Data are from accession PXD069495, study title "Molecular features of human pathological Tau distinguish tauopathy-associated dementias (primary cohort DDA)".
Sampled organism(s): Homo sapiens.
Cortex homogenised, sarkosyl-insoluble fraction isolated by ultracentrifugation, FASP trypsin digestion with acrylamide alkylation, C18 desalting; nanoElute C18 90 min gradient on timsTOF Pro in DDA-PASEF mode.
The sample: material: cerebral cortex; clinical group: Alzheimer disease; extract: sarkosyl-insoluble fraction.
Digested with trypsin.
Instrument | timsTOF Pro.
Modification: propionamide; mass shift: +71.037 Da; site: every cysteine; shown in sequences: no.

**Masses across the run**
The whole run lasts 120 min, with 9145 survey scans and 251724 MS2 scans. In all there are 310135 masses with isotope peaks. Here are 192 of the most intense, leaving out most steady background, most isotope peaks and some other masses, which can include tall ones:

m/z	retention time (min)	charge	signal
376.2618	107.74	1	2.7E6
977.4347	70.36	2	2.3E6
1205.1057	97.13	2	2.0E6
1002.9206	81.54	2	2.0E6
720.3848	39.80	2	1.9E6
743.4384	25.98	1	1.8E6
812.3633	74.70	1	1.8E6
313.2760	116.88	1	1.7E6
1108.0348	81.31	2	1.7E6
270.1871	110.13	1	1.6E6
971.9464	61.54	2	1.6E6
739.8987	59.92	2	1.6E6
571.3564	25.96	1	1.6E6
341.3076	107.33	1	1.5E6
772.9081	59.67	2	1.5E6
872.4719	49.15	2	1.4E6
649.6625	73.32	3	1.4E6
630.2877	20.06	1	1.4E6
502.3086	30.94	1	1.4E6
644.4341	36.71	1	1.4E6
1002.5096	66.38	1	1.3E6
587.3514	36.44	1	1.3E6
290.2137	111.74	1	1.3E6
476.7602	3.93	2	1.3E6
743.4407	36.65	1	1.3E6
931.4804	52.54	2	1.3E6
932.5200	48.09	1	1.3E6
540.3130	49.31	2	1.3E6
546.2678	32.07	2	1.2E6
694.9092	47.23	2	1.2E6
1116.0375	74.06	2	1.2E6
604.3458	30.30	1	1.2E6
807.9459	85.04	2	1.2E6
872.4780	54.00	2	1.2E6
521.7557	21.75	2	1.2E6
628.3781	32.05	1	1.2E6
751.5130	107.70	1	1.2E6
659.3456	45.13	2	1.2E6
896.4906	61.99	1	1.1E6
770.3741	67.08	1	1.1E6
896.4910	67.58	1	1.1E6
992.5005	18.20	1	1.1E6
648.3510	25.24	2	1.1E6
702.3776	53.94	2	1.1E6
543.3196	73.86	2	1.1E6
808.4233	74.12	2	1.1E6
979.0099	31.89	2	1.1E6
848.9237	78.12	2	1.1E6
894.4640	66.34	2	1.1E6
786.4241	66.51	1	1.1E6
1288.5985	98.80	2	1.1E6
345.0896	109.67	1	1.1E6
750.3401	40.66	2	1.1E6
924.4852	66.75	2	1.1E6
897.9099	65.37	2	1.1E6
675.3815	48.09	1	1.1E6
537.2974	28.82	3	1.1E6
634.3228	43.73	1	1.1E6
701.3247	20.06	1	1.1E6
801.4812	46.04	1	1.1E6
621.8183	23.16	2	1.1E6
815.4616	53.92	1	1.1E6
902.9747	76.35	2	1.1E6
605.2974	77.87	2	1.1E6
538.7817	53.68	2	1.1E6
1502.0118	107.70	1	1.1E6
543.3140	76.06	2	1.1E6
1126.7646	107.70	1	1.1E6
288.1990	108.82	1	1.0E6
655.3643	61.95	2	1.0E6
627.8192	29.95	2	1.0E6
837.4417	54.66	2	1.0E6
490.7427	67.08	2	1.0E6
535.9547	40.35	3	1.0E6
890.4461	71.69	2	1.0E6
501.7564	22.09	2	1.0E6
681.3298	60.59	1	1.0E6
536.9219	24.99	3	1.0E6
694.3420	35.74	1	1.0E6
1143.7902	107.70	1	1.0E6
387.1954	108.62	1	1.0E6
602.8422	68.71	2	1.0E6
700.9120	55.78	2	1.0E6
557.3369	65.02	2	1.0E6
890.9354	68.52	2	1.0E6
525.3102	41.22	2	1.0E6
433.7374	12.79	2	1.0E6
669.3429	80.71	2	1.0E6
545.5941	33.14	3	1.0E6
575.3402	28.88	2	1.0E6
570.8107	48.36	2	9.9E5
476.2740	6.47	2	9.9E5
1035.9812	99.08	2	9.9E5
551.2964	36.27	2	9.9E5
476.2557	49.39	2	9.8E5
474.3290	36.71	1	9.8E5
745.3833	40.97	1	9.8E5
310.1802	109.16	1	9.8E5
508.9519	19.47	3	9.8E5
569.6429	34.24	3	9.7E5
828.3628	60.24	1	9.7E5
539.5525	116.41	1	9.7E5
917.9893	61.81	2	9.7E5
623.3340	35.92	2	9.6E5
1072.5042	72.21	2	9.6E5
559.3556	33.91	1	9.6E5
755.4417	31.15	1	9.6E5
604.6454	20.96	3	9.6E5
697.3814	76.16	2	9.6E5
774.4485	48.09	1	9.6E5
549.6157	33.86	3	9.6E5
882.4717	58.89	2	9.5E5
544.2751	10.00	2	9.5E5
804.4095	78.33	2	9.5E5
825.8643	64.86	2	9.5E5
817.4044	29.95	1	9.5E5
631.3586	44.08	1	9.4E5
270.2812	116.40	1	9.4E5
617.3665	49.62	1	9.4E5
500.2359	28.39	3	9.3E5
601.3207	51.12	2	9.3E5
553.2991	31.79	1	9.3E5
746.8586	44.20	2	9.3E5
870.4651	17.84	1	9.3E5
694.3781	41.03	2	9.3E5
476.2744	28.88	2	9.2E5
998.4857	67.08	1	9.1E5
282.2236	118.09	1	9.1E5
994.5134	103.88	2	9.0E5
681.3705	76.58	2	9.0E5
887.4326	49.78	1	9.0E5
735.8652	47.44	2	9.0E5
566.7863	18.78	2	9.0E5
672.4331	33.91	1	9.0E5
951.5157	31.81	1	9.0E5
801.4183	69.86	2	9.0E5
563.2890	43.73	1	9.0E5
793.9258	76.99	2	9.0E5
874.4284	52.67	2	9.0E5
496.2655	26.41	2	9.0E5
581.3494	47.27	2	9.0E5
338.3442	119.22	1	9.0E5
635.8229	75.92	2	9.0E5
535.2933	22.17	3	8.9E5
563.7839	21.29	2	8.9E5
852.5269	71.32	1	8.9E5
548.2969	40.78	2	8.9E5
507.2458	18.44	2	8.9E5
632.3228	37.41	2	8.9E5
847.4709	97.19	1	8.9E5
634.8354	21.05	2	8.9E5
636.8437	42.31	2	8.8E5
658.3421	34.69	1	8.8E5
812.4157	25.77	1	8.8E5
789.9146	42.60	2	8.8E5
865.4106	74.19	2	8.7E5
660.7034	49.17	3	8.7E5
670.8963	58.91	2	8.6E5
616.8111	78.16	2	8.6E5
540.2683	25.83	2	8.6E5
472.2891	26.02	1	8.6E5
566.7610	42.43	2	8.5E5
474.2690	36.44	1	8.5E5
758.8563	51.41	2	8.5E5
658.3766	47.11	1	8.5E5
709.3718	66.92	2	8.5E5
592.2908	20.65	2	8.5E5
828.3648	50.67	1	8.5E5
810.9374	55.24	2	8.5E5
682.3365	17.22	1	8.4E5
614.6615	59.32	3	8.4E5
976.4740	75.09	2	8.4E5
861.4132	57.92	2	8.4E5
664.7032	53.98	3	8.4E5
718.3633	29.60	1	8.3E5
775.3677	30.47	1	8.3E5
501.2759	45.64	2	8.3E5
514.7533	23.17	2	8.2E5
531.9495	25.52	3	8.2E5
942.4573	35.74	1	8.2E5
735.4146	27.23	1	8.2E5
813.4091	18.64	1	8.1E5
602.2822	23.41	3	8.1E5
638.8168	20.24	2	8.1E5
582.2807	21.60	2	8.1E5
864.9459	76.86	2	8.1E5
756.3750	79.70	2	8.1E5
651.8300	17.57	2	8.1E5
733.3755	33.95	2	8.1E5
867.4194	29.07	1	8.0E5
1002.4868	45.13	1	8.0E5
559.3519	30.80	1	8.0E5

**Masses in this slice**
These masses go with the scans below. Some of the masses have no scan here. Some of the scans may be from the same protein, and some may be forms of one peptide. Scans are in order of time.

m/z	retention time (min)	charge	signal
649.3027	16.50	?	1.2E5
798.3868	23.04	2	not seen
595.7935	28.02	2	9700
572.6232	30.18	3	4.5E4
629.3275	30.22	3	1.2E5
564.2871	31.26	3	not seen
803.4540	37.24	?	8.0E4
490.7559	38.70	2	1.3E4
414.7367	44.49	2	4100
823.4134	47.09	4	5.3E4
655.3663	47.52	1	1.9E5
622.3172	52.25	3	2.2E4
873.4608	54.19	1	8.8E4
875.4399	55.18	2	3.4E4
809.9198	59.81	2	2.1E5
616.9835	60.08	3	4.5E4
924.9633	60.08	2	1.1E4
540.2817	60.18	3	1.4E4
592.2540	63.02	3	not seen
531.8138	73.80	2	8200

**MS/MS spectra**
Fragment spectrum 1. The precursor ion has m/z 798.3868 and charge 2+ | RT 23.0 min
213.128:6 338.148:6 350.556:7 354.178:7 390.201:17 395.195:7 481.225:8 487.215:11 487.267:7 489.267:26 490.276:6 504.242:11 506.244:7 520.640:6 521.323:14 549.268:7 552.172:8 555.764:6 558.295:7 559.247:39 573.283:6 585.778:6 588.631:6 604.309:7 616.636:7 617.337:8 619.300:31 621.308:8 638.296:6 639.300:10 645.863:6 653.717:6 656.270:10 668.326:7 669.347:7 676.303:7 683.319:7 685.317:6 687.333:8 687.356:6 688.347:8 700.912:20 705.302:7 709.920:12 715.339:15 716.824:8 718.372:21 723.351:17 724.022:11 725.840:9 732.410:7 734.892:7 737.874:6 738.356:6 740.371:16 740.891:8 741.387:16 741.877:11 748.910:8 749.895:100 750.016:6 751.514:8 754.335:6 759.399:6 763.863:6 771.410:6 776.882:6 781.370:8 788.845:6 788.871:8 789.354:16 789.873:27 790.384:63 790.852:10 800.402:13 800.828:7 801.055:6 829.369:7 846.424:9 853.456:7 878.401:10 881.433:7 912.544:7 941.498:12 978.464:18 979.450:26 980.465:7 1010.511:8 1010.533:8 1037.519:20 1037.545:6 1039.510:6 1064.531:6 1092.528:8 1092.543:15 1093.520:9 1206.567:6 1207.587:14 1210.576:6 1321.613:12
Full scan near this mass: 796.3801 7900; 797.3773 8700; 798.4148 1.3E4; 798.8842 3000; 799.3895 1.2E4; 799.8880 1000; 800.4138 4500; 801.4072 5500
Putative IDs: {"RTEGDGVYTLNNEK": "80%"}
Fragment annotation: 390.201 y(3)+ | 504.242 y(4)+ | 617.337 y(5)+ | 718.372 y(6)+ | 881.433 y(7)+ | 1037.519 y(9)+ | 559.247 b(5)+ | 715.339 b(7)+ | 878.401 b(8)+ | 979.450 b(9)+ | 1092.528 b(10)+ | 1206.567 b(11)+ | 487.215 y(4)-NH3+ | 1321.613 y(12)-NH3+ | 481.225 b(9)-H2O++ | 716.824 b(13)-NH3++ | 1064.531 a(10)+ | 789.873 precursor-NH3++

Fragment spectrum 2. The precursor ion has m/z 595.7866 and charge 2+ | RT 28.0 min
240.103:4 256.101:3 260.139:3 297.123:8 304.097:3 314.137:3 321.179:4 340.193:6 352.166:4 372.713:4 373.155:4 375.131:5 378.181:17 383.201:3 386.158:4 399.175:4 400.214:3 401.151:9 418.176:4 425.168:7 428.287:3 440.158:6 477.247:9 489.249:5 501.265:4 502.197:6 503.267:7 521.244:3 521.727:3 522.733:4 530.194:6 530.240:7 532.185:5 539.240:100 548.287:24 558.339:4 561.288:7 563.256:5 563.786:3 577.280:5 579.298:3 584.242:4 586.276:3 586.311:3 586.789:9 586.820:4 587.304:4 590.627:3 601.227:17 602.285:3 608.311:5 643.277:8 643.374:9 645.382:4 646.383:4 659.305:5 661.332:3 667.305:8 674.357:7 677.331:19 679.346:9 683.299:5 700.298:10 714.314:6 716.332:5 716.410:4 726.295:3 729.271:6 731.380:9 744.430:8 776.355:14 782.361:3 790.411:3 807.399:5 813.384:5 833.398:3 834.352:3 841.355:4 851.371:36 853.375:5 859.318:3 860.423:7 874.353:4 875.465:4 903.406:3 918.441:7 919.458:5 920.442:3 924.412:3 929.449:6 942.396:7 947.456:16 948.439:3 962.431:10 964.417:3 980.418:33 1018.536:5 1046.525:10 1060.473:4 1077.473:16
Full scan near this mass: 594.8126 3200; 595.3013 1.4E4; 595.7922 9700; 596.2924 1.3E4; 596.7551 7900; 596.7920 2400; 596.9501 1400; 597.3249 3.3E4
Putative IDs: {"LPECEAVCGK": "99%"}
Fragment annotation: 378.181 y(3)+ | 477.247 y(4)+ | 548.287 y(5)+ | 677.331 y(6)+ | 851.371 y(7)+ | 980.418 y(8)+ | 1077.473 y(9)+ | 539.240 y(9)++ | 643.277 b(5)+ | 714.314 b(6)+ | 813.384 b(7)+ | 834.352 y(7)-NH3+ | 530.240 y(9)-H2O++ | 375.131 internal CEA | 401.151 internal PEC | 530.194 internal PECE | 601.227 internal PECEA | 700.298 internal PECEAV

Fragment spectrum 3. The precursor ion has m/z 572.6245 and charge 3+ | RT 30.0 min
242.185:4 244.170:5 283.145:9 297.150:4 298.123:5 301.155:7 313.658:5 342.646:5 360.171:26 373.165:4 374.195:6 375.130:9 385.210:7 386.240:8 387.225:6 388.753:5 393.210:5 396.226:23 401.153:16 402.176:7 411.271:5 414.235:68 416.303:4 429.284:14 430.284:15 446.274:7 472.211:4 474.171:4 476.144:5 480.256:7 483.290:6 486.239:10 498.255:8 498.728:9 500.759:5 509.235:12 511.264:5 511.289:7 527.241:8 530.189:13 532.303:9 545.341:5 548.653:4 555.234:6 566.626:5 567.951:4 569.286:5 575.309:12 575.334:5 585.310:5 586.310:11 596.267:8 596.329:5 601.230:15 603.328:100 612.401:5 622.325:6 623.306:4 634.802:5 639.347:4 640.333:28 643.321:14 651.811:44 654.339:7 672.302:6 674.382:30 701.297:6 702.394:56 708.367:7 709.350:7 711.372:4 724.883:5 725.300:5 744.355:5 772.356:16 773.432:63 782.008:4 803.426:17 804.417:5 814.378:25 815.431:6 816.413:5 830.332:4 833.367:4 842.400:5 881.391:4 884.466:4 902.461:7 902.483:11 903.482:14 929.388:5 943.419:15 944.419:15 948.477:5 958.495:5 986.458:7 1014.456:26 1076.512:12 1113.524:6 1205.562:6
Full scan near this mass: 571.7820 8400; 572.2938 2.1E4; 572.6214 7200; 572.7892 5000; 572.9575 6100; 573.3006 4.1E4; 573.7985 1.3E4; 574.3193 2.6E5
Putative IDs: {"GDKLPECEAVCGKPK": "99%"}
Fragment annotation: 244.170 y(2)+ | 429.284 y(4)+ | 603.328 y(5)+ | 702.394 y(6)+ | 773.432 y(7)+ | 387.225 y(7)++ | 902.483 y(8)+ | 1076.512 y(9)+ | 1205.562 y(10)+ | 651.811 y(11)++ | 708.367 y(12)++ | 301.155 b(3)+ | 414.235 b(4)+ | 511.289 b(5)+ | 640.333 b(6)+ | 814.378 b(7)+ | 943.419 b(8)+ | 472.211 b(8)++ | 1014.456 b(9)+ | 1113.524 b(10)+ | 411.271 y(4)-H2O+ | 586.310 y(5)-NH3+ | 884.466 y(8)-H2O+ | 283.145 b(3)-H2O+ | 396.226 b(4)-H2O+ | 622.325 b(6)-H2O+ | 623.306 b(6)-NH3+ | 498.728 b(9)-H2O++ | 386.240 a(4)+ | 483.290 a(5)+ | 986.458 a(9)+ | 566.626 precursor-H2O+++ | 242.185 internal KL | 360.171 internal CGK | 530.189 internal PECE | 601.230 internal PECEA | 944.419 b(8)+ 13C

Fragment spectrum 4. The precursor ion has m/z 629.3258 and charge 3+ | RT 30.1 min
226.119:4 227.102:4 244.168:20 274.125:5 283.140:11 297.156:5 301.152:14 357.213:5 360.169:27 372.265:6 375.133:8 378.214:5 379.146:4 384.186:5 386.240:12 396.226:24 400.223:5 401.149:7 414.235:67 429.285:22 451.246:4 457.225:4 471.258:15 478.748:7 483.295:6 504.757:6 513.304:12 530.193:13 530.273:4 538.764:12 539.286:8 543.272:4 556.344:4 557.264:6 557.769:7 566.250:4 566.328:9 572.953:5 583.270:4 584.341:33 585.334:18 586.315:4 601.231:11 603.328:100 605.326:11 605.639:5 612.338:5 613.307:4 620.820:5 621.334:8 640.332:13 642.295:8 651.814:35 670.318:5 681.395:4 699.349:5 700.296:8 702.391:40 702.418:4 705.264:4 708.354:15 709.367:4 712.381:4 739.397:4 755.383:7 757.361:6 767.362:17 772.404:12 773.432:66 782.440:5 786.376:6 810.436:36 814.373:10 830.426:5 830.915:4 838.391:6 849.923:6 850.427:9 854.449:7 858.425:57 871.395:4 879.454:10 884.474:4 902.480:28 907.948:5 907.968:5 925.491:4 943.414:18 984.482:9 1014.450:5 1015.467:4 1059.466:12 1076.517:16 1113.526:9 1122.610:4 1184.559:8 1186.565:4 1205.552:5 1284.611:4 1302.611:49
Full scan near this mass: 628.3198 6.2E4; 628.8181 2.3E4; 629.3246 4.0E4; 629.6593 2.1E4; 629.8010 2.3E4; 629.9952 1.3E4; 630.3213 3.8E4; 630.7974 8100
Relative to scan 3, this peptide measures about 170.10 Da heavier. The peaks in common include scan 3's y(5)+, y(6)+, y(7)+, y(8)+, y(9)+, y(10)+, y(11)++ and y(12)++. Moved by the same mass: that scan's b(3)+ to 471.258 (b(5)+ here), b(4)+ to 584.341 (b(6)+ here), b(5)+ to 681.395 (b(7)+ here), b(6)+ to 810.436 (b(8)+ here), b(7)+ to 984.482 (b(9)+ here).
Putative IDs: {"AVGDKLPECEAVCGKPK": "99%"}
Fragment annotation: 244.168 y(2)+ | 372.265 y(3)+ | 429.285 y(4)+ | 603.328 y(5)+ | 702.391 y(6)+ | 773.432 y(7)+ | 902.480 y(8)+ | 1076.517 y(9)+ | 538.764 y(9)++ | 1205.552 y(10)+ | 1302.611 y(11)+ | 651.814 y(11)++ | 708.354 y(12)++ | 772.404 y(13)++ | 858.425 y(15)++ | 907.968 y(16)++ | 605.639 y(16)+++ | 471.258 b(5)+ | 584.341 b(6)+ | 681.395 b(7)+ | 810.436 b(8)+ | 984.482 b(9)+ | 1113.526 b(10)+ | 557.264 b(10)++ | 1184.559 b(11)+ | 884.474 y(8)-H2O+ | 1284.611 y(11)-H2O+ | 699.349 y(12)-H2O++ | 849.923 y(15)-NH3++ | 566.328 b(6)-H2O+ | 556.344 a(6)+ | 782.440 a(8)+ | 227.102 internal PE | 301.152 internal GDK | 357.213 internal DKL | 360.169 internal CGK | 375.133 internal CEA | 401.149 internal PEC | 414.235 internal GDKL | 457.225 internal CGKP | 530.193 internal PECE | 601.231 internal PECEA | 700.296 internal PECEAV | 557.769 b(10)++ 13C | 850.427 y(15)-NH3++ 13C

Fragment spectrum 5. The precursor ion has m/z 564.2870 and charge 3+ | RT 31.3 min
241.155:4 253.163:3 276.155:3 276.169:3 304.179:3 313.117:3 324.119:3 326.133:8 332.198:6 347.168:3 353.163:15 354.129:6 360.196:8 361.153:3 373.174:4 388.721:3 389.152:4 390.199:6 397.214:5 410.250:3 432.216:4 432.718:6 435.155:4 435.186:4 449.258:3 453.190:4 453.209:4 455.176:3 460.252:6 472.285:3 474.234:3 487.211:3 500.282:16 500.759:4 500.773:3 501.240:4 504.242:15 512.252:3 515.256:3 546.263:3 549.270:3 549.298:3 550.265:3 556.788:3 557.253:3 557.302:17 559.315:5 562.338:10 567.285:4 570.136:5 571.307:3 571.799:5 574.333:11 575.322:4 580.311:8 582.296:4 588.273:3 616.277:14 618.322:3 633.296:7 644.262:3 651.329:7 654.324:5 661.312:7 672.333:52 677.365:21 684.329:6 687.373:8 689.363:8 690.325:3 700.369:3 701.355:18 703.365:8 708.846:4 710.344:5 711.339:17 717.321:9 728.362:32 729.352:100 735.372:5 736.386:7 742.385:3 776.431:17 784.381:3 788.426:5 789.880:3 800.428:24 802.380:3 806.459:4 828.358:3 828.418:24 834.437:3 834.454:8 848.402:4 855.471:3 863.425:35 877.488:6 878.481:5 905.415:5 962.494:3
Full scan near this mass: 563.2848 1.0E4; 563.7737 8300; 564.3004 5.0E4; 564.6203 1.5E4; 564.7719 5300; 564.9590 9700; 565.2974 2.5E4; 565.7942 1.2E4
Putative IDs: {"LRTEGDGVYT(-h2o)LNNEK": "85%"}
Fragment annotation: 276.155 y(2)+ | 390.199 y(3)+ | 504.242 y(4)+ | 700.369 y(6)+ | 863.425 y(7)+ | 432.216 y(7)++ | 962.494 y(8)+ | 711.339 y(13)++ | 500.282 b(4)+ | 557.302 b(5)+ | 672.333 b(6)+ | 729.352 b(7)+ | 828.418 b(8)+ | 651.329 b(12)++ | 373.174 y(3)-NH3+ | 487.211 y(4)-NH3+ | 253.163 b(2)-NH3+ | 654.324 b(6)-H2O+ | 472.285 a(4)+ | 701.355 a(7)+ | 800.428 a(8)+ | 435.186 internal DGVY | 474.234 internal YT(-h2o)LN

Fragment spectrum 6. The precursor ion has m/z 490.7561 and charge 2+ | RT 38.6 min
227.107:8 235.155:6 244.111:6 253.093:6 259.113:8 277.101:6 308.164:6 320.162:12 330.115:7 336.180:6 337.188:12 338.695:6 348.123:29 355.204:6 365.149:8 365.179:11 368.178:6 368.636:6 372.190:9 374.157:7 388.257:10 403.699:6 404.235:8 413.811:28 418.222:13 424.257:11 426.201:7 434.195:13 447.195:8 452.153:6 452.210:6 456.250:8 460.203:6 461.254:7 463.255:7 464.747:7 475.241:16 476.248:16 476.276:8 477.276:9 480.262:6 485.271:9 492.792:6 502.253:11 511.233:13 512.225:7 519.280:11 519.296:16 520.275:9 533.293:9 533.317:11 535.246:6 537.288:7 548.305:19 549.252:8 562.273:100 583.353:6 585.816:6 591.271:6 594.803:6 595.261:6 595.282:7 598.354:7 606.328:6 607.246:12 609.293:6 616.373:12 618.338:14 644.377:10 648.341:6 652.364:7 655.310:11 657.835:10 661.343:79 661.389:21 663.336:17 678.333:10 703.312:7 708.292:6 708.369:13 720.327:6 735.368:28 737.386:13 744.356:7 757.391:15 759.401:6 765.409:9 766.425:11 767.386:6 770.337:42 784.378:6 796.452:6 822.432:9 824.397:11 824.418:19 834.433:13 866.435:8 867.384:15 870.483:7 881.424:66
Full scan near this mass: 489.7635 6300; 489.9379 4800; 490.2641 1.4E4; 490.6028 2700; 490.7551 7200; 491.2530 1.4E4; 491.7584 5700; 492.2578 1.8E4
Putative IDs: {"VGYVSGWGR": "95%"}
Fragment annotation: 418.222 y(3)+ | 475.241 y(4)+ | 562.273 y(5)+ | 661.343 y(6)+ | 824.397 y(7)+ | 881.424 y(8)+ | 320.162 b(3)+ | 403.699 y(7)-H2O++

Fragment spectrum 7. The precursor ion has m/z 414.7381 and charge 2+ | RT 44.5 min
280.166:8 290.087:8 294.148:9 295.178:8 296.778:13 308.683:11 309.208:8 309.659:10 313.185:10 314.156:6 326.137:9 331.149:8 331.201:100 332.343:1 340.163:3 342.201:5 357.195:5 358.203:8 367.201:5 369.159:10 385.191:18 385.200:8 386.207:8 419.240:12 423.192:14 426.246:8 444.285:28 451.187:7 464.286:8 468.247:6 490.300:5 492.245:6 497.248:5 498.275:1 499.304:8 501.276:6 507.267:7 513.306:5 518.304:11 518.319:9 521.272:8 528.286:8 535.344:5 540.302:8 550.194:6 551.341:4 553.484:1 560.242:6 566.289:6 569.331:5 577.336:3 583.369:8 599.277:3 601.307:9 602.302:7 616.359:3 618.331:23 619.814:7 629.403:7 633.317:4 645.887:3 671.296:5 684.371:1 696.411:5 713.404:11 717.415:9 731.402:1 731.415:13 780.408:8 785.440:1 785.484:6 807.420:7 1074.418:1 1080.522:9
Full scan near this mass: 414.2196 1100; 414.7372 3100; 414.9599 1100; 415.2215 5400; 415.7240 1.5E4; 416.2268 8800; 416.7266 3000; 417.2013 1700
Putative IDs: {"PICLPSK": "95%"}
Fragment annotation: 331.201 y(3)+ | 444.285 y(4)+ | 618.331 y(5)+ | 731.415 y(6)+ | 385.191 b(3)+ | 498.275 b(4)+ | 313.185 y(3)-H2O+ | 601.307 y(5)-NH3+ | 713.404 y(6)-H2O+ | 357.195 a(3)+

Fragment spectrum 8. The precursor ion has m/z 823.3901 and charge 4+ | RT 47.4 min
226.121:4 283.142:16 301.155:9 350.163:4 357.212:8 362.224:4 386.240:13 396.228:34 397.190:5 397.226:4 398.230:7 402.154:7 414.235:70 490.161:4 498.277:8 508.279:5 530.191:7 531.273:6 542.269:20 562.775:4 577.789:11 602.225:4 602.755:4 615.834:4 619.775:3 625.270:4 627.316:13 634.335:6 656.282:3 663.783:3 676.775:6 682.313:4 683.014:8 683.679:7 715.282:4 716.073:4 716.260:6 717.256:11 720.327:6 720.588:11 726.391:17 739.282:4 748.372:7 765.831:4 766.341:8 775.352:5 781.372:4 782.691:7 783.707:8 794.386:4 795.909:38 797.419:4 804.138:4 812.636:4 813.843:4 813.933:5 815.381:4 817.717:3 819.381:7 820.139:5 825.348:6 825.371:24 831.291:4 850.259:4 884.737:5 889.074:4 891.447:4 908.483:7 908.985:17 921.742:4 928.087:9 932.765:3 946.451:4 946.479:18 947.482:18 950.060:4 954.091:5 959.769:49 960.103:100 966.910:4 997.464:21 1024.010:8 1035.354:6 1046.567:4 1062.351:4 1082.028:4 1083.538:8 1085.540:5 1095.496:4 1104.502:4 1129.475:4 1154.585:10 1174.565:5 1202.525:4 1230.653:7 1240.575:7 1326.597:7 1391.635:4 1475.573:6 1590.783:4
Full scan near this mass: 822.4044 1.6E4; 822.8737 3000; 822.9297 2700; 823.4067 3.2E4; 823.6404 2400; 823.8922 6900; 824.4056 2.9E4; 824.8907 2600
Putative IDs: {"GDKLPECEADDGCPKPPEIAHGYVEHSVR": "99%"}
Fragment annotation: 498.277 y(4)+ | 627.316 y(5)+ | 726.391 y(6)+ | 946.479 y(8)+ | 1083.538 y(9)+ | 542.269 y(9)++ | 1154.585 y(10)+ | 577.789 y(10)++ | 634.335 y(11)++ | 1590.783 y(14)+ | 795.909 y(14)++ | 908.483 y(16)++ | 1024.010 y(18)++ | 683.014 y(18)+++ | 1174.565 y(21)++ | 959.769 y(25)+++ | 997.464 y(26)+++ | 301.155 b(3)+ | 414.235 b(4)+ | 1129.475 b(10)+ | 1475.573 b(13)+ | 1104.502 b(20)++ | 283.142 b(3)-H2O+ | 396.228 b(4)-H2O+ | 1095.496 b(20)-H2O++ | 386.240 a(4)+ | 357.212 internal DKL | 490.161 internal CEAD | 508.279 internal PPEIA | 530.191 internal PECE | 716.260 internal PECEAD | 947.482 y(8)+ 13C | 960.103 y(25)+++ 13C

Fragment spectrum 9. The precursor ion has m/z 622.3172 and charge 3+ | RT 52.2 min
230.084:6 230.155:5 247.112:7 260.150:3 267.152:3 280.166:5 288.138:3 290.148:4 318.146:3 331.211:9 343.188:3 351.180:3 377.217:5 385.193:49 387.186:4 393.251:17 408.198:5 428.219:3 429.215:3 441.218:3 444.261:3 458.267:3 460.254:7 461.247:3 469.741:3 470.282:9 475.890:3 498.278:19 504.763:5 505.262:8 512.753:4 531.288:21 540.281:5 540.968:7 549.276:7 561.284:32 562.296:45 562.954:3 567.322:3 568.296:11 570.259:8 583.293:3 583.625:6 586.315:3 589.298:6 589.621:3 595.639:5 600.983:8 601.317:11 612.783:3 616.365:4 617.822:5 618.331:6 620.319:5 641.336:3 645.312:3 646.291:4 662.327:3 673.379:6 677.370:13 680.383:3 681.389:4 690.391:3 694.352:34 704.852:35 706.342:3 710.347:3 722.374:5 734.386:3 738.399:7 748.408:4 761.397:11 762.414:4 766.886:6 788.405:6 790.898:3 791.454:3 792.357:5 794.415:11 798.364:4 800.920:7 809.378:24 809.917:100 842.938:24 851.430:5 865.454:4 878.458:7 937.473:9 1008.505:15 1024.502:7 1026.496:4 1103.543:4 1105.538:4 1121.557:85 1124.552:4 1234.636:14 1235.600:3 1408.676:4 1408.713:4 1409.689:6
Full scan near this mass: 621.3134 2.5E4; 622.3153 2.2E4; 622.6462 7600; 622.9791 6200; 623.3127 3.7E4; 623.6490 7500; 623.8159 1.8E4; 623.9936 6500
Putative IDs: {"VM(ox)PICLPSKDYAEVGR": "99%"}
Fragment annotation: 331.211 y(3)+ | 460.254 y(4)+ | 531.288 y(5)+ | 694.352 y(6)+ | 809.378 y(7)+ | 937.473 y(8)+ | 1024.502 y(9)+ | 512.753 y(9)++ | 1121.557 y(10)+ | 561.284 y(10)++ | 1234.636 y(11)+ | 617.822 y(11)++ | 1408.676 y(12)+ | 704.852 y(12)++ | 761.397 y(13)++ | 809.917 y(14)++ | 540.281 y(14)+++ | 247.112 b(2)+ | 792.357 y(7)-NH3+ | 1103.543 y(10)-H2O+ | 800.920 y(14)-H2O++ | 280.166 b(3)-CH4SO+ | 393.251 b(4)-CH4SO+ | 680.383 b(6)-CH4SO+ | 600.983 precursor-CH4SO+++ | 288.138 internal IC | 385.193 internal PIC | 498.278 internal PICL | 601.317 precursor-CH4SO+++ 13C | 1409.689 y(12)+ 13C

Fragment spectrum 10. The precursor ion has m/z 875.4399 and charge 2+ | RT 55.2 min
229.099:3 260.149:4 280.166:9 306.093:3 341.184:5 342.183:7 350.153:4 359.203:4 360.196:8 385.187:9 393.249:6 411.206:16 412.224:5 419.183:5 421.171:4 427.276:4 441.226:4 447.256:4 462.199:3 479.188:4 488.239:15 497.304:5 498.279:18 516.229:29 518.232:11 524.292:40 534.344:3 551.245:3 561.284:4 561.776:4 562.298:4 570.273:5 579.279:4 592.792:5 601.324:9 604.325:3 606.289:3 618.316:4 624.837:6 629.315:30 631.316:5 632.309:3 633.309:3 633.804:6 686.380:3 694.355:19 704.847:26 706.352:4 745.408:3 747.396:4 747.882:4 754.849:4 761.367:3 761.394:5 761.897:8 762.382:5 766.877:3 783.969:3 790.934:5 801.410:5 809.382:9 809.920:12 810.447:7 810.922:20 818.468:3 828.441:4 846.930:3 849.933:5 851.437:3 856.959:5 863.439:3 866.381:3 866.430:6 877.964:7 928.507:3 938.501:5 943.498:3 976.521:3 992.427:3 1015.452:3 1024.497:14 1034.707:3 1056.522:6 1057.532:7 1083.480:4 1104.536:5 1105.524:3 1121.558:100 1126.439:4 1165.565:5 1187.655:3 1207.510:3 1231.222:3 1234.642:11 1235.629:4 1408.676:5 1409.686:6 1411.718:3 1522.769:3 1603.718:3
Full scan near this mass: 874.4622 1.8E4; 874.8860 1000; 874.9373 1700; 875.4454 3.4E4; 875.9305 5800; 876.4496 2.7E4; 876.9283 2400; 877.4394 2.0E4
Relative to scan 9, the neutral mass is about 115.06 Da lighter. Shared peaks include that scan's y(9)+, y(10)+, y(10)++, y(11)+, y(12)+, y(12)++, y(13)++ and y(14)++.
Putative IDs: {"MPICLPSKDYAEVGR": "99%"}
Fragment annotation: 694.355 y(6)+ | 809.382 y(7)+ | 1024.497 y(9)+ | 1121.558 y(10)+ | 561.284 y(10)++ | 1234.642 y(11)+ | 1408.676 y(12)+ | 704.847 y(12)++ | 761.394 y(13)++ | 809.920 y(14)++ | 229.099 b(2)+ | 342.183 b(3)+ | 516.229 b(4)+ | 629.315 b(5)+ | 1056.522 b(9)+ | 1104.536 y(10)-NH3+ | 801.410 y(14)-NH3++ | 488.239 a(4)+ | 601.324 a(5)+ | 866.430 precursor-H2O++ | 385.187 internal PIC | 761.897 y(13)++ 13C | 1057.532 b(9)+ 13C | 1409.686 y(12)+ 13C

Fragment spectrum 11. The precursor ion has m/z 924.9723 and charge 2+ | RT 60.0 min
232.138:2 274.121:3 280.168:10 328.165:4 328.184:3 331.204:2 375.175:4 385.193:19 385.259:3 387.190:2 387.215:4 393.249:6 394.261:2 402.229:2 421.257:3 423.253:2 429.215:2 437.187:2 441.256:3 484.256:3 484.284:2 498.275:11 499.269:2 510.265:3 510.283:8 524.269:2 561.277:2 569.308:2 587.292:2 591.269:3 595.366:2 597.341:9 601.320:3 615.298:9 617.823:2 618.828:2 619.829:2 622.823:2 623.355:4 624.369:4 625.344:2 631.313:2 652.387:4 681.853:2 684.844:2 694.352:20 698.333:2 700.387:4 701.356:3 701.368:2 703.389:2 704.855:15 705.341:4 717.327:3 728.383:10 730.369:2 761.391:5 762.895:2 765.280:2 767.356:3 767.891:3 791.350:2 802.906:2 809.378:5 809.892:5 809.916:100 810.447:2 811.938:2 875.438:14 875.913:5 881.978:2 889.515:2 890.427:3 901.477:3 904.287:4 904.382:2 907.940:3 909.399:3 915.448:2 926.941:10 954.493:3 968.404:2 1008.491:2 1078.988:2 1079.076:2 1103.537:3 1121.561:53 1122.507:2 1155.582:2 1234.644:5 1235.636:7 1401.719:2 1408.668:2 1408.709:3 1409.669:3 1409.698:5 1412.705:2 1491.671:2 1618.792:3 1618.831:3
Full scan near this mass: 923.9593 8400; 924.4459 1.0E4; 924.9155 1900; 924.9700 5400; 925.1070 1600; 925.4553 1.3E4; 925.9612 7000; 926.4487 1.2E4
Compared with scan 9, the neutral mass is about 16.00 Da lighter. The peaks in common include scan 9's y(7)+, y(10)+, y(10)++, y(11)+, y(11)++, y(12)++, y(13)++ and y(14)++.
Putative IDs: {"VMPICLPSKDYAEVGR": "99%"}
Fragment annotation: 232.138 y(2)+ | 331.204 y(3)+ | 694.352 y(6)+ | 809.378 y(7)+ | 1121.561 y(10)+ | 561.277 y(10)++ | 1234.644 y(11)+ | 617.823 y(11)++ | 1408.709 y(12)+ | 704.855 y(12)++ | 761.391 y(13)++ | 1618.831 y(14)+ | 809.916 y(14)++ | 875.438 y(15)++ | 328.165 b(3)+ | 441.256 b(4)+ | 615.298 b(5)+ | 728.383 b(6)+ | 1155.582 b(10)+ | 1103.537 y(10)-H2O+ | 700.387 a(6)+ | 385.193 internal PIC | 498.275 internal PICL

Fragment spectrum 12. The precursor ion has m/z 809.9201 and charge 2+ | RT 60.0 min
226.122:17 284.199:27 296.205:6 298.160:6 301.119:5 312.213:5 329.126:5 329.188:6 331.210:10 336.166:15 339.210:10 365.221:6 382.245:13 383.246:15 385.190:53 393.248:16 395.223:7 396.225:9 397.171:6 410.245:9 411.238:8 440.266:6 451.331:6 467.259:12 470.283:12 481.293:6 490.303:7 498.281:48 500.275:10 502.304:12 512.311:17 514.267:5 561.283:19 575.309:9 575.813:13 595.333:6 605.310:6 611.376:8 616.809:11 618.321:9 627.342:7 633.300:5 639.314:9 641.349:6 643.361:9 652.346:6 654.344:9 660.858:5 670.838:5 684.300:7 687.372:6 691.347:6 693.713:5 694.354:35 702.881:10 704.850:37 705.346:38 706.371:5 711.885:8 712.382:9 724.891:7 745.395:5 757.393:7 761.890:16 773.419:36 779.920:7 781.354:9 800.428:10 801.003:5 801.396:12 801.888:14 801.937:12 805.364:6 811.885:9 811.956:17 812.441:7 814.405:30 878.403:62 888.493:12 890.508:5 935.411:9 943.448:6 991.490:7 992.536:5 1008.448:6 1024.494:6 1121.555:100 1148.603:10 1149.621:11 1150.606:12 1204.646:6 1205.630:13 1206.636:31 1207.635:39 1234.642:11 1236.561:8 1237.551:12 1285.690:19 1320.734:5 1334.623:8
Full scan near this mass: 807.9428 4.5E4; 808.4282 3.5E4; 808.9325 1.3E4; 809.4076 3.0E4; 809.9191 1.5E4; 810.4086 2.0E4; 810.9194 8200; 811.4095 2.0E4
Compared with scan 10, this peptide measures about 131.04 Da lighter. The peaks in common include scan 10's y(6)+, y(9)+, y(10)+, y(10)++, y(11)+ and y(12)++. Shifted by that mass: scan 10's b(4)+ to 385.190 (b(3)+ here), b(5)+ to 498.281 (b(4)+ here).
Putative IDs: {"PICLPSKDYAEVGR": "80%"}
Fragment annotation: 331.210 y(3)+ | 694.354 y(6)+ | 1024.494 y(9)+ | 1121.555 y(10)+ | 561.283 y(10)++ | 1234.642 y(11)+ | 704.850 y(12)++ | 385.190 b(3)+ | 498.281 b(4)+ | 595.333 b(5)+ | 514.267 y(5)-NH3+ | 470.283 a(4)+ | 801.396 precursor-NH3++ | 705.346 y(12)++ 13C

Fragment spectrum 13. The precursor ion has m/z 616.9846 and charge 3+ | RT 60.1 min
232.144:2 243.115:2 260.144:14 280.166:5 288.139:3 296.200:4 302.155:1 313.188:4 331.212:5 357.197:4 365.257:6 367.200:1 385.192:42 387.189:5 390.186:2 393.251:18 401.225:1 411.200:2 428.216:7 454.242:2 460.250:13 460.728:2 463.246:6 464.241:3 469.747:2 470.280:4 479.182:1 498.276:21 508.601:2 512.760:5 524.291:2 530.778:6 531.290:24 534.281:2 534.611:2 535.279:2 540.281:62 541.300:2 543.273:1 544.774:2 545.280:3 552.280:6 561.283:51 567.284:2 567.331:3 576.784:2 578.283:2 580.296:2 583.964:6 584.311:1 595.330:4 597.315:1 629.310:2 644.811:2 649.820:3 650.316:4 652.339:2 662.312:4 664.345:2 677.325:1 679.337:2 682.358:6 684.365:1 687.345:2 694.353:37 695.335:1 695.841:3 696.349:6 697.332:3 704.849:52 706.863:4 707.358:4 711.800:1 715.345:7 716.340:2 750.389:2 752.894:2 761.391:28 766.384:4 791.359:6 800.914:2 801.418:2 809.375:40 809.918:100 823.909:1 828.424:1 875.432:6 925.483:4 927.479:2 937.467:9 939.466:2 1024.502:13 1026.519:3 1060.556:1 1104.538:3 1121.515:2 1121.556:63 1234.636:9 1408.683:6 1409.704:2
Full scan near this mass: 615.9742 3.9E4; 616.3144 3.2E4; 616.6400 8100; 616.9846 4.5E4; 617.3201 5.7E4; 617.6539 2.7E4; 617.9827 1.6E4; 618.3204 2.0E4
The same neutral mass as scan 11, at another charge and at about the same time. The peaks in common include scan 11's y(10)+, y(10)++, y(11)+, y(12)+, y(12)++, y(13)++, y(14)++ and y(15)++.
Putative IDs: {"VMPICLPSKDYAEVGR": "99%"}
Fragment annotation: 232.144 y(2)+ | 331.212 y(3)+ | 460.250 y(4)+ | 531.290 y(5)+ | 694.353 y(6)+ | 809.375 y(7)+ | 937.467 y(8)+ | 1024.502 y(9)+ | 512.760 y(9)++ | 1121.556 y(10)+ | 561.283 y(10)++ | 1234.636 y(11)+ | 1408.683 y(12)+ | 704.849 y(12)++ | 761.391 y(13)++ | 809.918 y(14)++ | 540.281 y(14)+++ | 875.432 y(15)++ | 583.964 y(15)+++ | 695.335 b(12)++ | 677.325 y(6)-NH3+ | 791.359 y(7)-H2O+ | 460.728 y(8)-NH3++ | 1104.538 y(10)-NH3+ | 552.280 y(10)-H2O++ | 695.841 y(12)-H2O++ | 800.914 y(14)-H2O++ | 260.144 internal IC-CO | 288.139 internal IC | 313.188 internal PSK | 385.192 internal PIC | 428.216 internal PSKD | 498.276 internal PICL | 595.330 internal PICLP | 662.312 internal PSKDYA | 682.358 internal PICLPS | 801.418 y(14)-H2O++ 13C

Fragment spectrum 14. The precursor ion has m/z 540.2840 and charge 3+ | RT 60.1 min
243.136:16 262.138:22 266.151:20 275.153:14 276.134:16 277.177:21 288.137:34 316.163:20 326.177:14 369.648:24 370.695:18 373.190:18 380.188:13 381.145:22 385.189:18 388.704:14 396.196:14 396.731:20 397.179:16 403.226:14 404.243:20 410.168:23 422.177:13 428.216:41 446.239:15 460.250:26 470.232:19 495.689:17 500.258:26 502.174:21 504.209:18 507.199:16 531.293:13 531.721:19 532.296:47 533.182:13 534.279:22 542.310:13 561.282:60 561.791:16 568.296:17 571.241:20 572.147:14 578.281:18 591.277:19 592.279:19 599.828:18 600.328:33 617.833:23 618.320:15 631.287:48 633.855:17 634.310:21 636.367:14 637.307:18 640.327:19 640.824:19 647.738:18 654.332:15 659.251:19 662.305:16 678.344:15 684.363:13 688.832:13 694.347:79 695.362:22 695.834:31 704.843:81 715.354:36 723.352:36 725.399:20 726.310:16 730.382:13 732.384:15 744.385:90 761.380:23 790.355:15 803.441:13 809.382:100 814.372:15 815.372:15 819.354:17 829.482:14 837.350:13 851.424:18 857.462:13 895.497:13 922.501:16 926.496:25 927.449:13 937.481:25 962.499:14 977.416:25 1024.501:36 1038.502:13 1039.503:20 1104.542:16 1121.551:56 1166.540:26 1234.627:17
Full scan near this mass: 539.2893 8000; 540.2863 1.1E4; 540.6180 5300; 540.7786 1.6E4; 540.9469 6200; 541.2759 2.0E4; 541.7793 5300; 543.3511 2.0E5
Against scan 10, this peptide measures about 131.04 Da lighter. The peaks in common include scan 10's y(6)+, y(7)+, y(9)+, y(10)+, y(10)++, y(11)+, y(12)++ and y(13)++. Shifted by that mass: scan 10's b(4)+ to 385.189 (b(3)+ here).
Putative IDs: {"PICLPSKDYAEVGR": "99%"}
Fragment annotation: 460.250 y(4)+ | 531.293 y(5)+ | 266.151 y(5)++ | 694.347 y(6)+ | 809.382 y(7)+ | 937.481 y(8)+ | 1024.501 y(9)+ | 1121.551 y(10)+ | 561.282 y(10)++ | 1234.627 y(11)+ | 617.833 y(11)++ | 704.843 y(12)++ | 470.232 y(12)+++ | 761.380 y(13)++ | 385.189 b(3)+ | 1104.542 y(10)-NH3+ | 695.834 y(12)-H2O++ | 396.731 b(7)-H2O++ | 534.279 precursor-H2O+++ | 428.216 internal PSKD | 591.277 internal PSKDY

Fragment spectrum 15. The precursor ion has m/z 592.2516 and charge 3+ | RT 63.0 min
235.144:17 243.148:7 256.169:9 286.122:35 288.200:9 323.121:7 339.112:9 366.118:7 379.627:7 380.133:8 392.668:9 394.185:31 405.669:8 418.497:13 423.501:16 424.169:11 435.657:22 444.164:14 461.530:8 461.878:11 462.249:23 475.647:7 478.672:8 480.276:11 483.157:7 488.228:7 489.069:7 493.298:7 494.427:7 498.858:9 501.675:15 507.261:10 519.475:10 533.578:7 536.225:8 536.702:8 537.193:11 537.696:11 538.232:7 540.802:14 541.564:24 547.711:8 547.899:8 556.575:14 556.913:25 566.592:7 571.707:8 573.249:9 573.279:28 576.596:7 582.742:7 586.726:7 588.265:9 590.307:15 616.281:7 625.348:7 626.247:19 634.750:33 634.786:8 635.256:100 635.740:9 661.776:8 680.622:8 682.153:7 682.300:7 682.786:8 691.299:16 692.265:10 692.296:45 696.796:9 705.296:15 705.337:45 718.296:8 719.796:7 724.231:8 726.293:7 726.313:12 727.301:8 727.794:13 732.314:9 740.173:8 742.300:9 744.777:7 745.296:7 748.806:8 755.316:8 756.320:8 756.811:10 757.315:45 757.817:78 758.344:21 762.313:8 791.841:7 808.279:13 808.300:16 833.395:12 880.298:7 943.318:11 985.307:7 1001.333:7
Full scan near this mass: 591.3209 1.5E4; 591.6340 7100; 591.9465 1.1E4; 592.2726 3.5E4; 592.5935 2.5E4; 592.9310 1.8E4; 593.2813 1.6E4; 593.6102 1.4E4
Putative IDs: {"YVMLPVADQDQCIR plus an iron(III) ion in place of three protons (+52.911 Da), site not determined": "90%"}
Fragment annotation: 288.200 y(2)+ | 462.249 y(3)+ | 590.307 y(4)+ | 705.337 y(5)+ | 833.395 y(6)+ | 1001.333 y(7)+ | 634.750 y(10)++ | 691.299 y(11)++ | 756.811 y(12)++ | 394.185 b(3)+ | 507.261 b(4)+ | 573.279 y(4)-NH3+ | 682.786 y(11)-NH3++ | 235.144 a(2)+

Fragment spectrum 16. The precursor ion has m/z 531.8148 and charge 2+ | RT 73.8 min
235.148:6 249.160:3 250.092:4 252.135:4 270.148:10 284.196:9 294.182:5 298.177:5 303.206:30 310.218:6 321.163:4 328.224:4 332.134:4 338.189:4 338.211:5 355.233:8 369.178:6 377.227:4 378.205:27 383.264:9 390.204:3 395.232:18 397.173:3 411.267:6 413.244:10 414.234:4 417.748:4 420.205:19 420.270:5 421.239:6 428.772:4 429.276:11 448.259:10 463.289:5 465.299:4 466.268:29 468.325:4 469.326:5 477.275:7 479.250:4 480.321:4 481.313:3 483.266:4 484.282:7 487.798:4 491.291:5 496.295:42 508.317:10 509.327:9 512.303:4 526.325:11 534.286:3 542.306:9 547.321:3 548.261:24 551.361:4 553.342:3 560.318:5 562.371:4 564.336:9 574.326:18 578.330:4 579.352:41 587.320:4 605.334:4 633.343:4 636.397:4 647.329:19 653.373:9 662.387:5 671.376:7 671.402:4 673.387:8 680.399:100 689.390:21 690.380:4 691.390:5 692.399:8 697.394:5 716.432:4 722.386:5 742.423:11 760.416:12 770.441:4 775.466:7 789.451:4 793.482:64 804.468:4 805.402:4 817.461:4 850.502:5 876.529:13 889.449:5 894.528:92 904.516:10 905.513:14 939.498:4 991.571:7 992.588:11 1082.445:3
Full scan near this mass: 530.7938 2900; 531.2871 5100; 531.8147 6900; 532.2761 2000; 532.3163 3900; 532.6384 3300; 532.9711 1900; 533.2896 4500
Putative IDs: {"APTLTLYVGK": "99%"}
Fragment annotation: 303.206 y(3)+ | 466.268 y(4)+ | 579.352 y(5)+ | 680.399 y(6)+ | 793.482 y(7)+ | 894.528 y(8)+ | 991.571 y(9)+ | 496.295 y(9)++ | 270.148 b(3)+ | 484.282 b(5)+ | 760.416 b(7)+ | 448.259 y(4)-H2O+ | 662.387 y(6)-H2O+ | 775.466 y(7)-H2O+ | 876.529 y(8)-H2O+ | 252.135 b(3)-H2O+ | 742.423 b(7)-H2O+ | 328.224 internal LTL | 378.205 internal TLY | 477.275 internal TLYV | 491.291 internal LTLY | 526.325 internal PTLTL | 689.390 internal PTLTLY

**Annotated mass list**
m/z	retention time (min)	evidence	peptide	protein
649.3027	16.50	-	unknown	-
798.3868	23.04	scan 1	RTEGDGVYTLNNEK (uncertain)	HP, if the peptide is right
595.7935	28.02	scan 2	LPECEAVCGK	HP (or a close relative)
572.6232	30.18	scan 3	GDKLPECEAVCGKPK	HP (or a close relative)
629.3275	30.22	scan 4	AVGDKLPECEAVCGKPK	HP (or a close relative)
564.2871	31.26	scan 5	LRTEGDGVYT(-h2o)LNNEK	HP
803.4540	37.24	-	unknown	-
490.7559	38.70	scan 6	VGYVSGWGR	HP
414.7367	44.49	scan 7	PICLPSK	HP (or a close relative)
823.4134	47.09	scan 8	GDKLPECEADDGCPKPPEIAHGYVEHSVR	HP
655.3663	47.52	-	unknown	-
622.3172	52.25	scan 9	VM(ox)PICLPSKDYAEVGR	HP
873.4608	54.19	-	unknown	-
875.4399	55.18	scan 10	MPICLPSKDYAEVGR	HP
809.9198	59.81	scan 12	PICLPSKDYAEVGR (uncertain)	HP, if the peptide is right
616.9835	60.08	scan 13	VMPICLPSKDYAEVGR	HP
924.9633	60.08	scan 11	VMPICLPSKDYAEVGR	HP
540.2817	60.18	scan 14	PICLPSKDYAEVGR	HP
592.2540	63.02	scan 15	YVMLPVADQDQCIR with an iron(III) ion in place of three protons (+52.911 Da) (unlocalised)	HP
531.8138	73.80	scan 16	APTLTLYVGK	HP (or a close relative)

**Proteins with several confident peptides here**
- Scans 2, 3, 4, 5, 6, 7, 8, 9, 10, 11, 13, 14, 15 and 16: 12 peptides of Haptoglobin (HP, P00738). These scans cover residues 80-108, 117-131, 137-153, 218-227, 262-286 and 298-311 of its 406 residues. 5 of the peptides could also come from a close relative. Scans 1 and 12 may belong here too.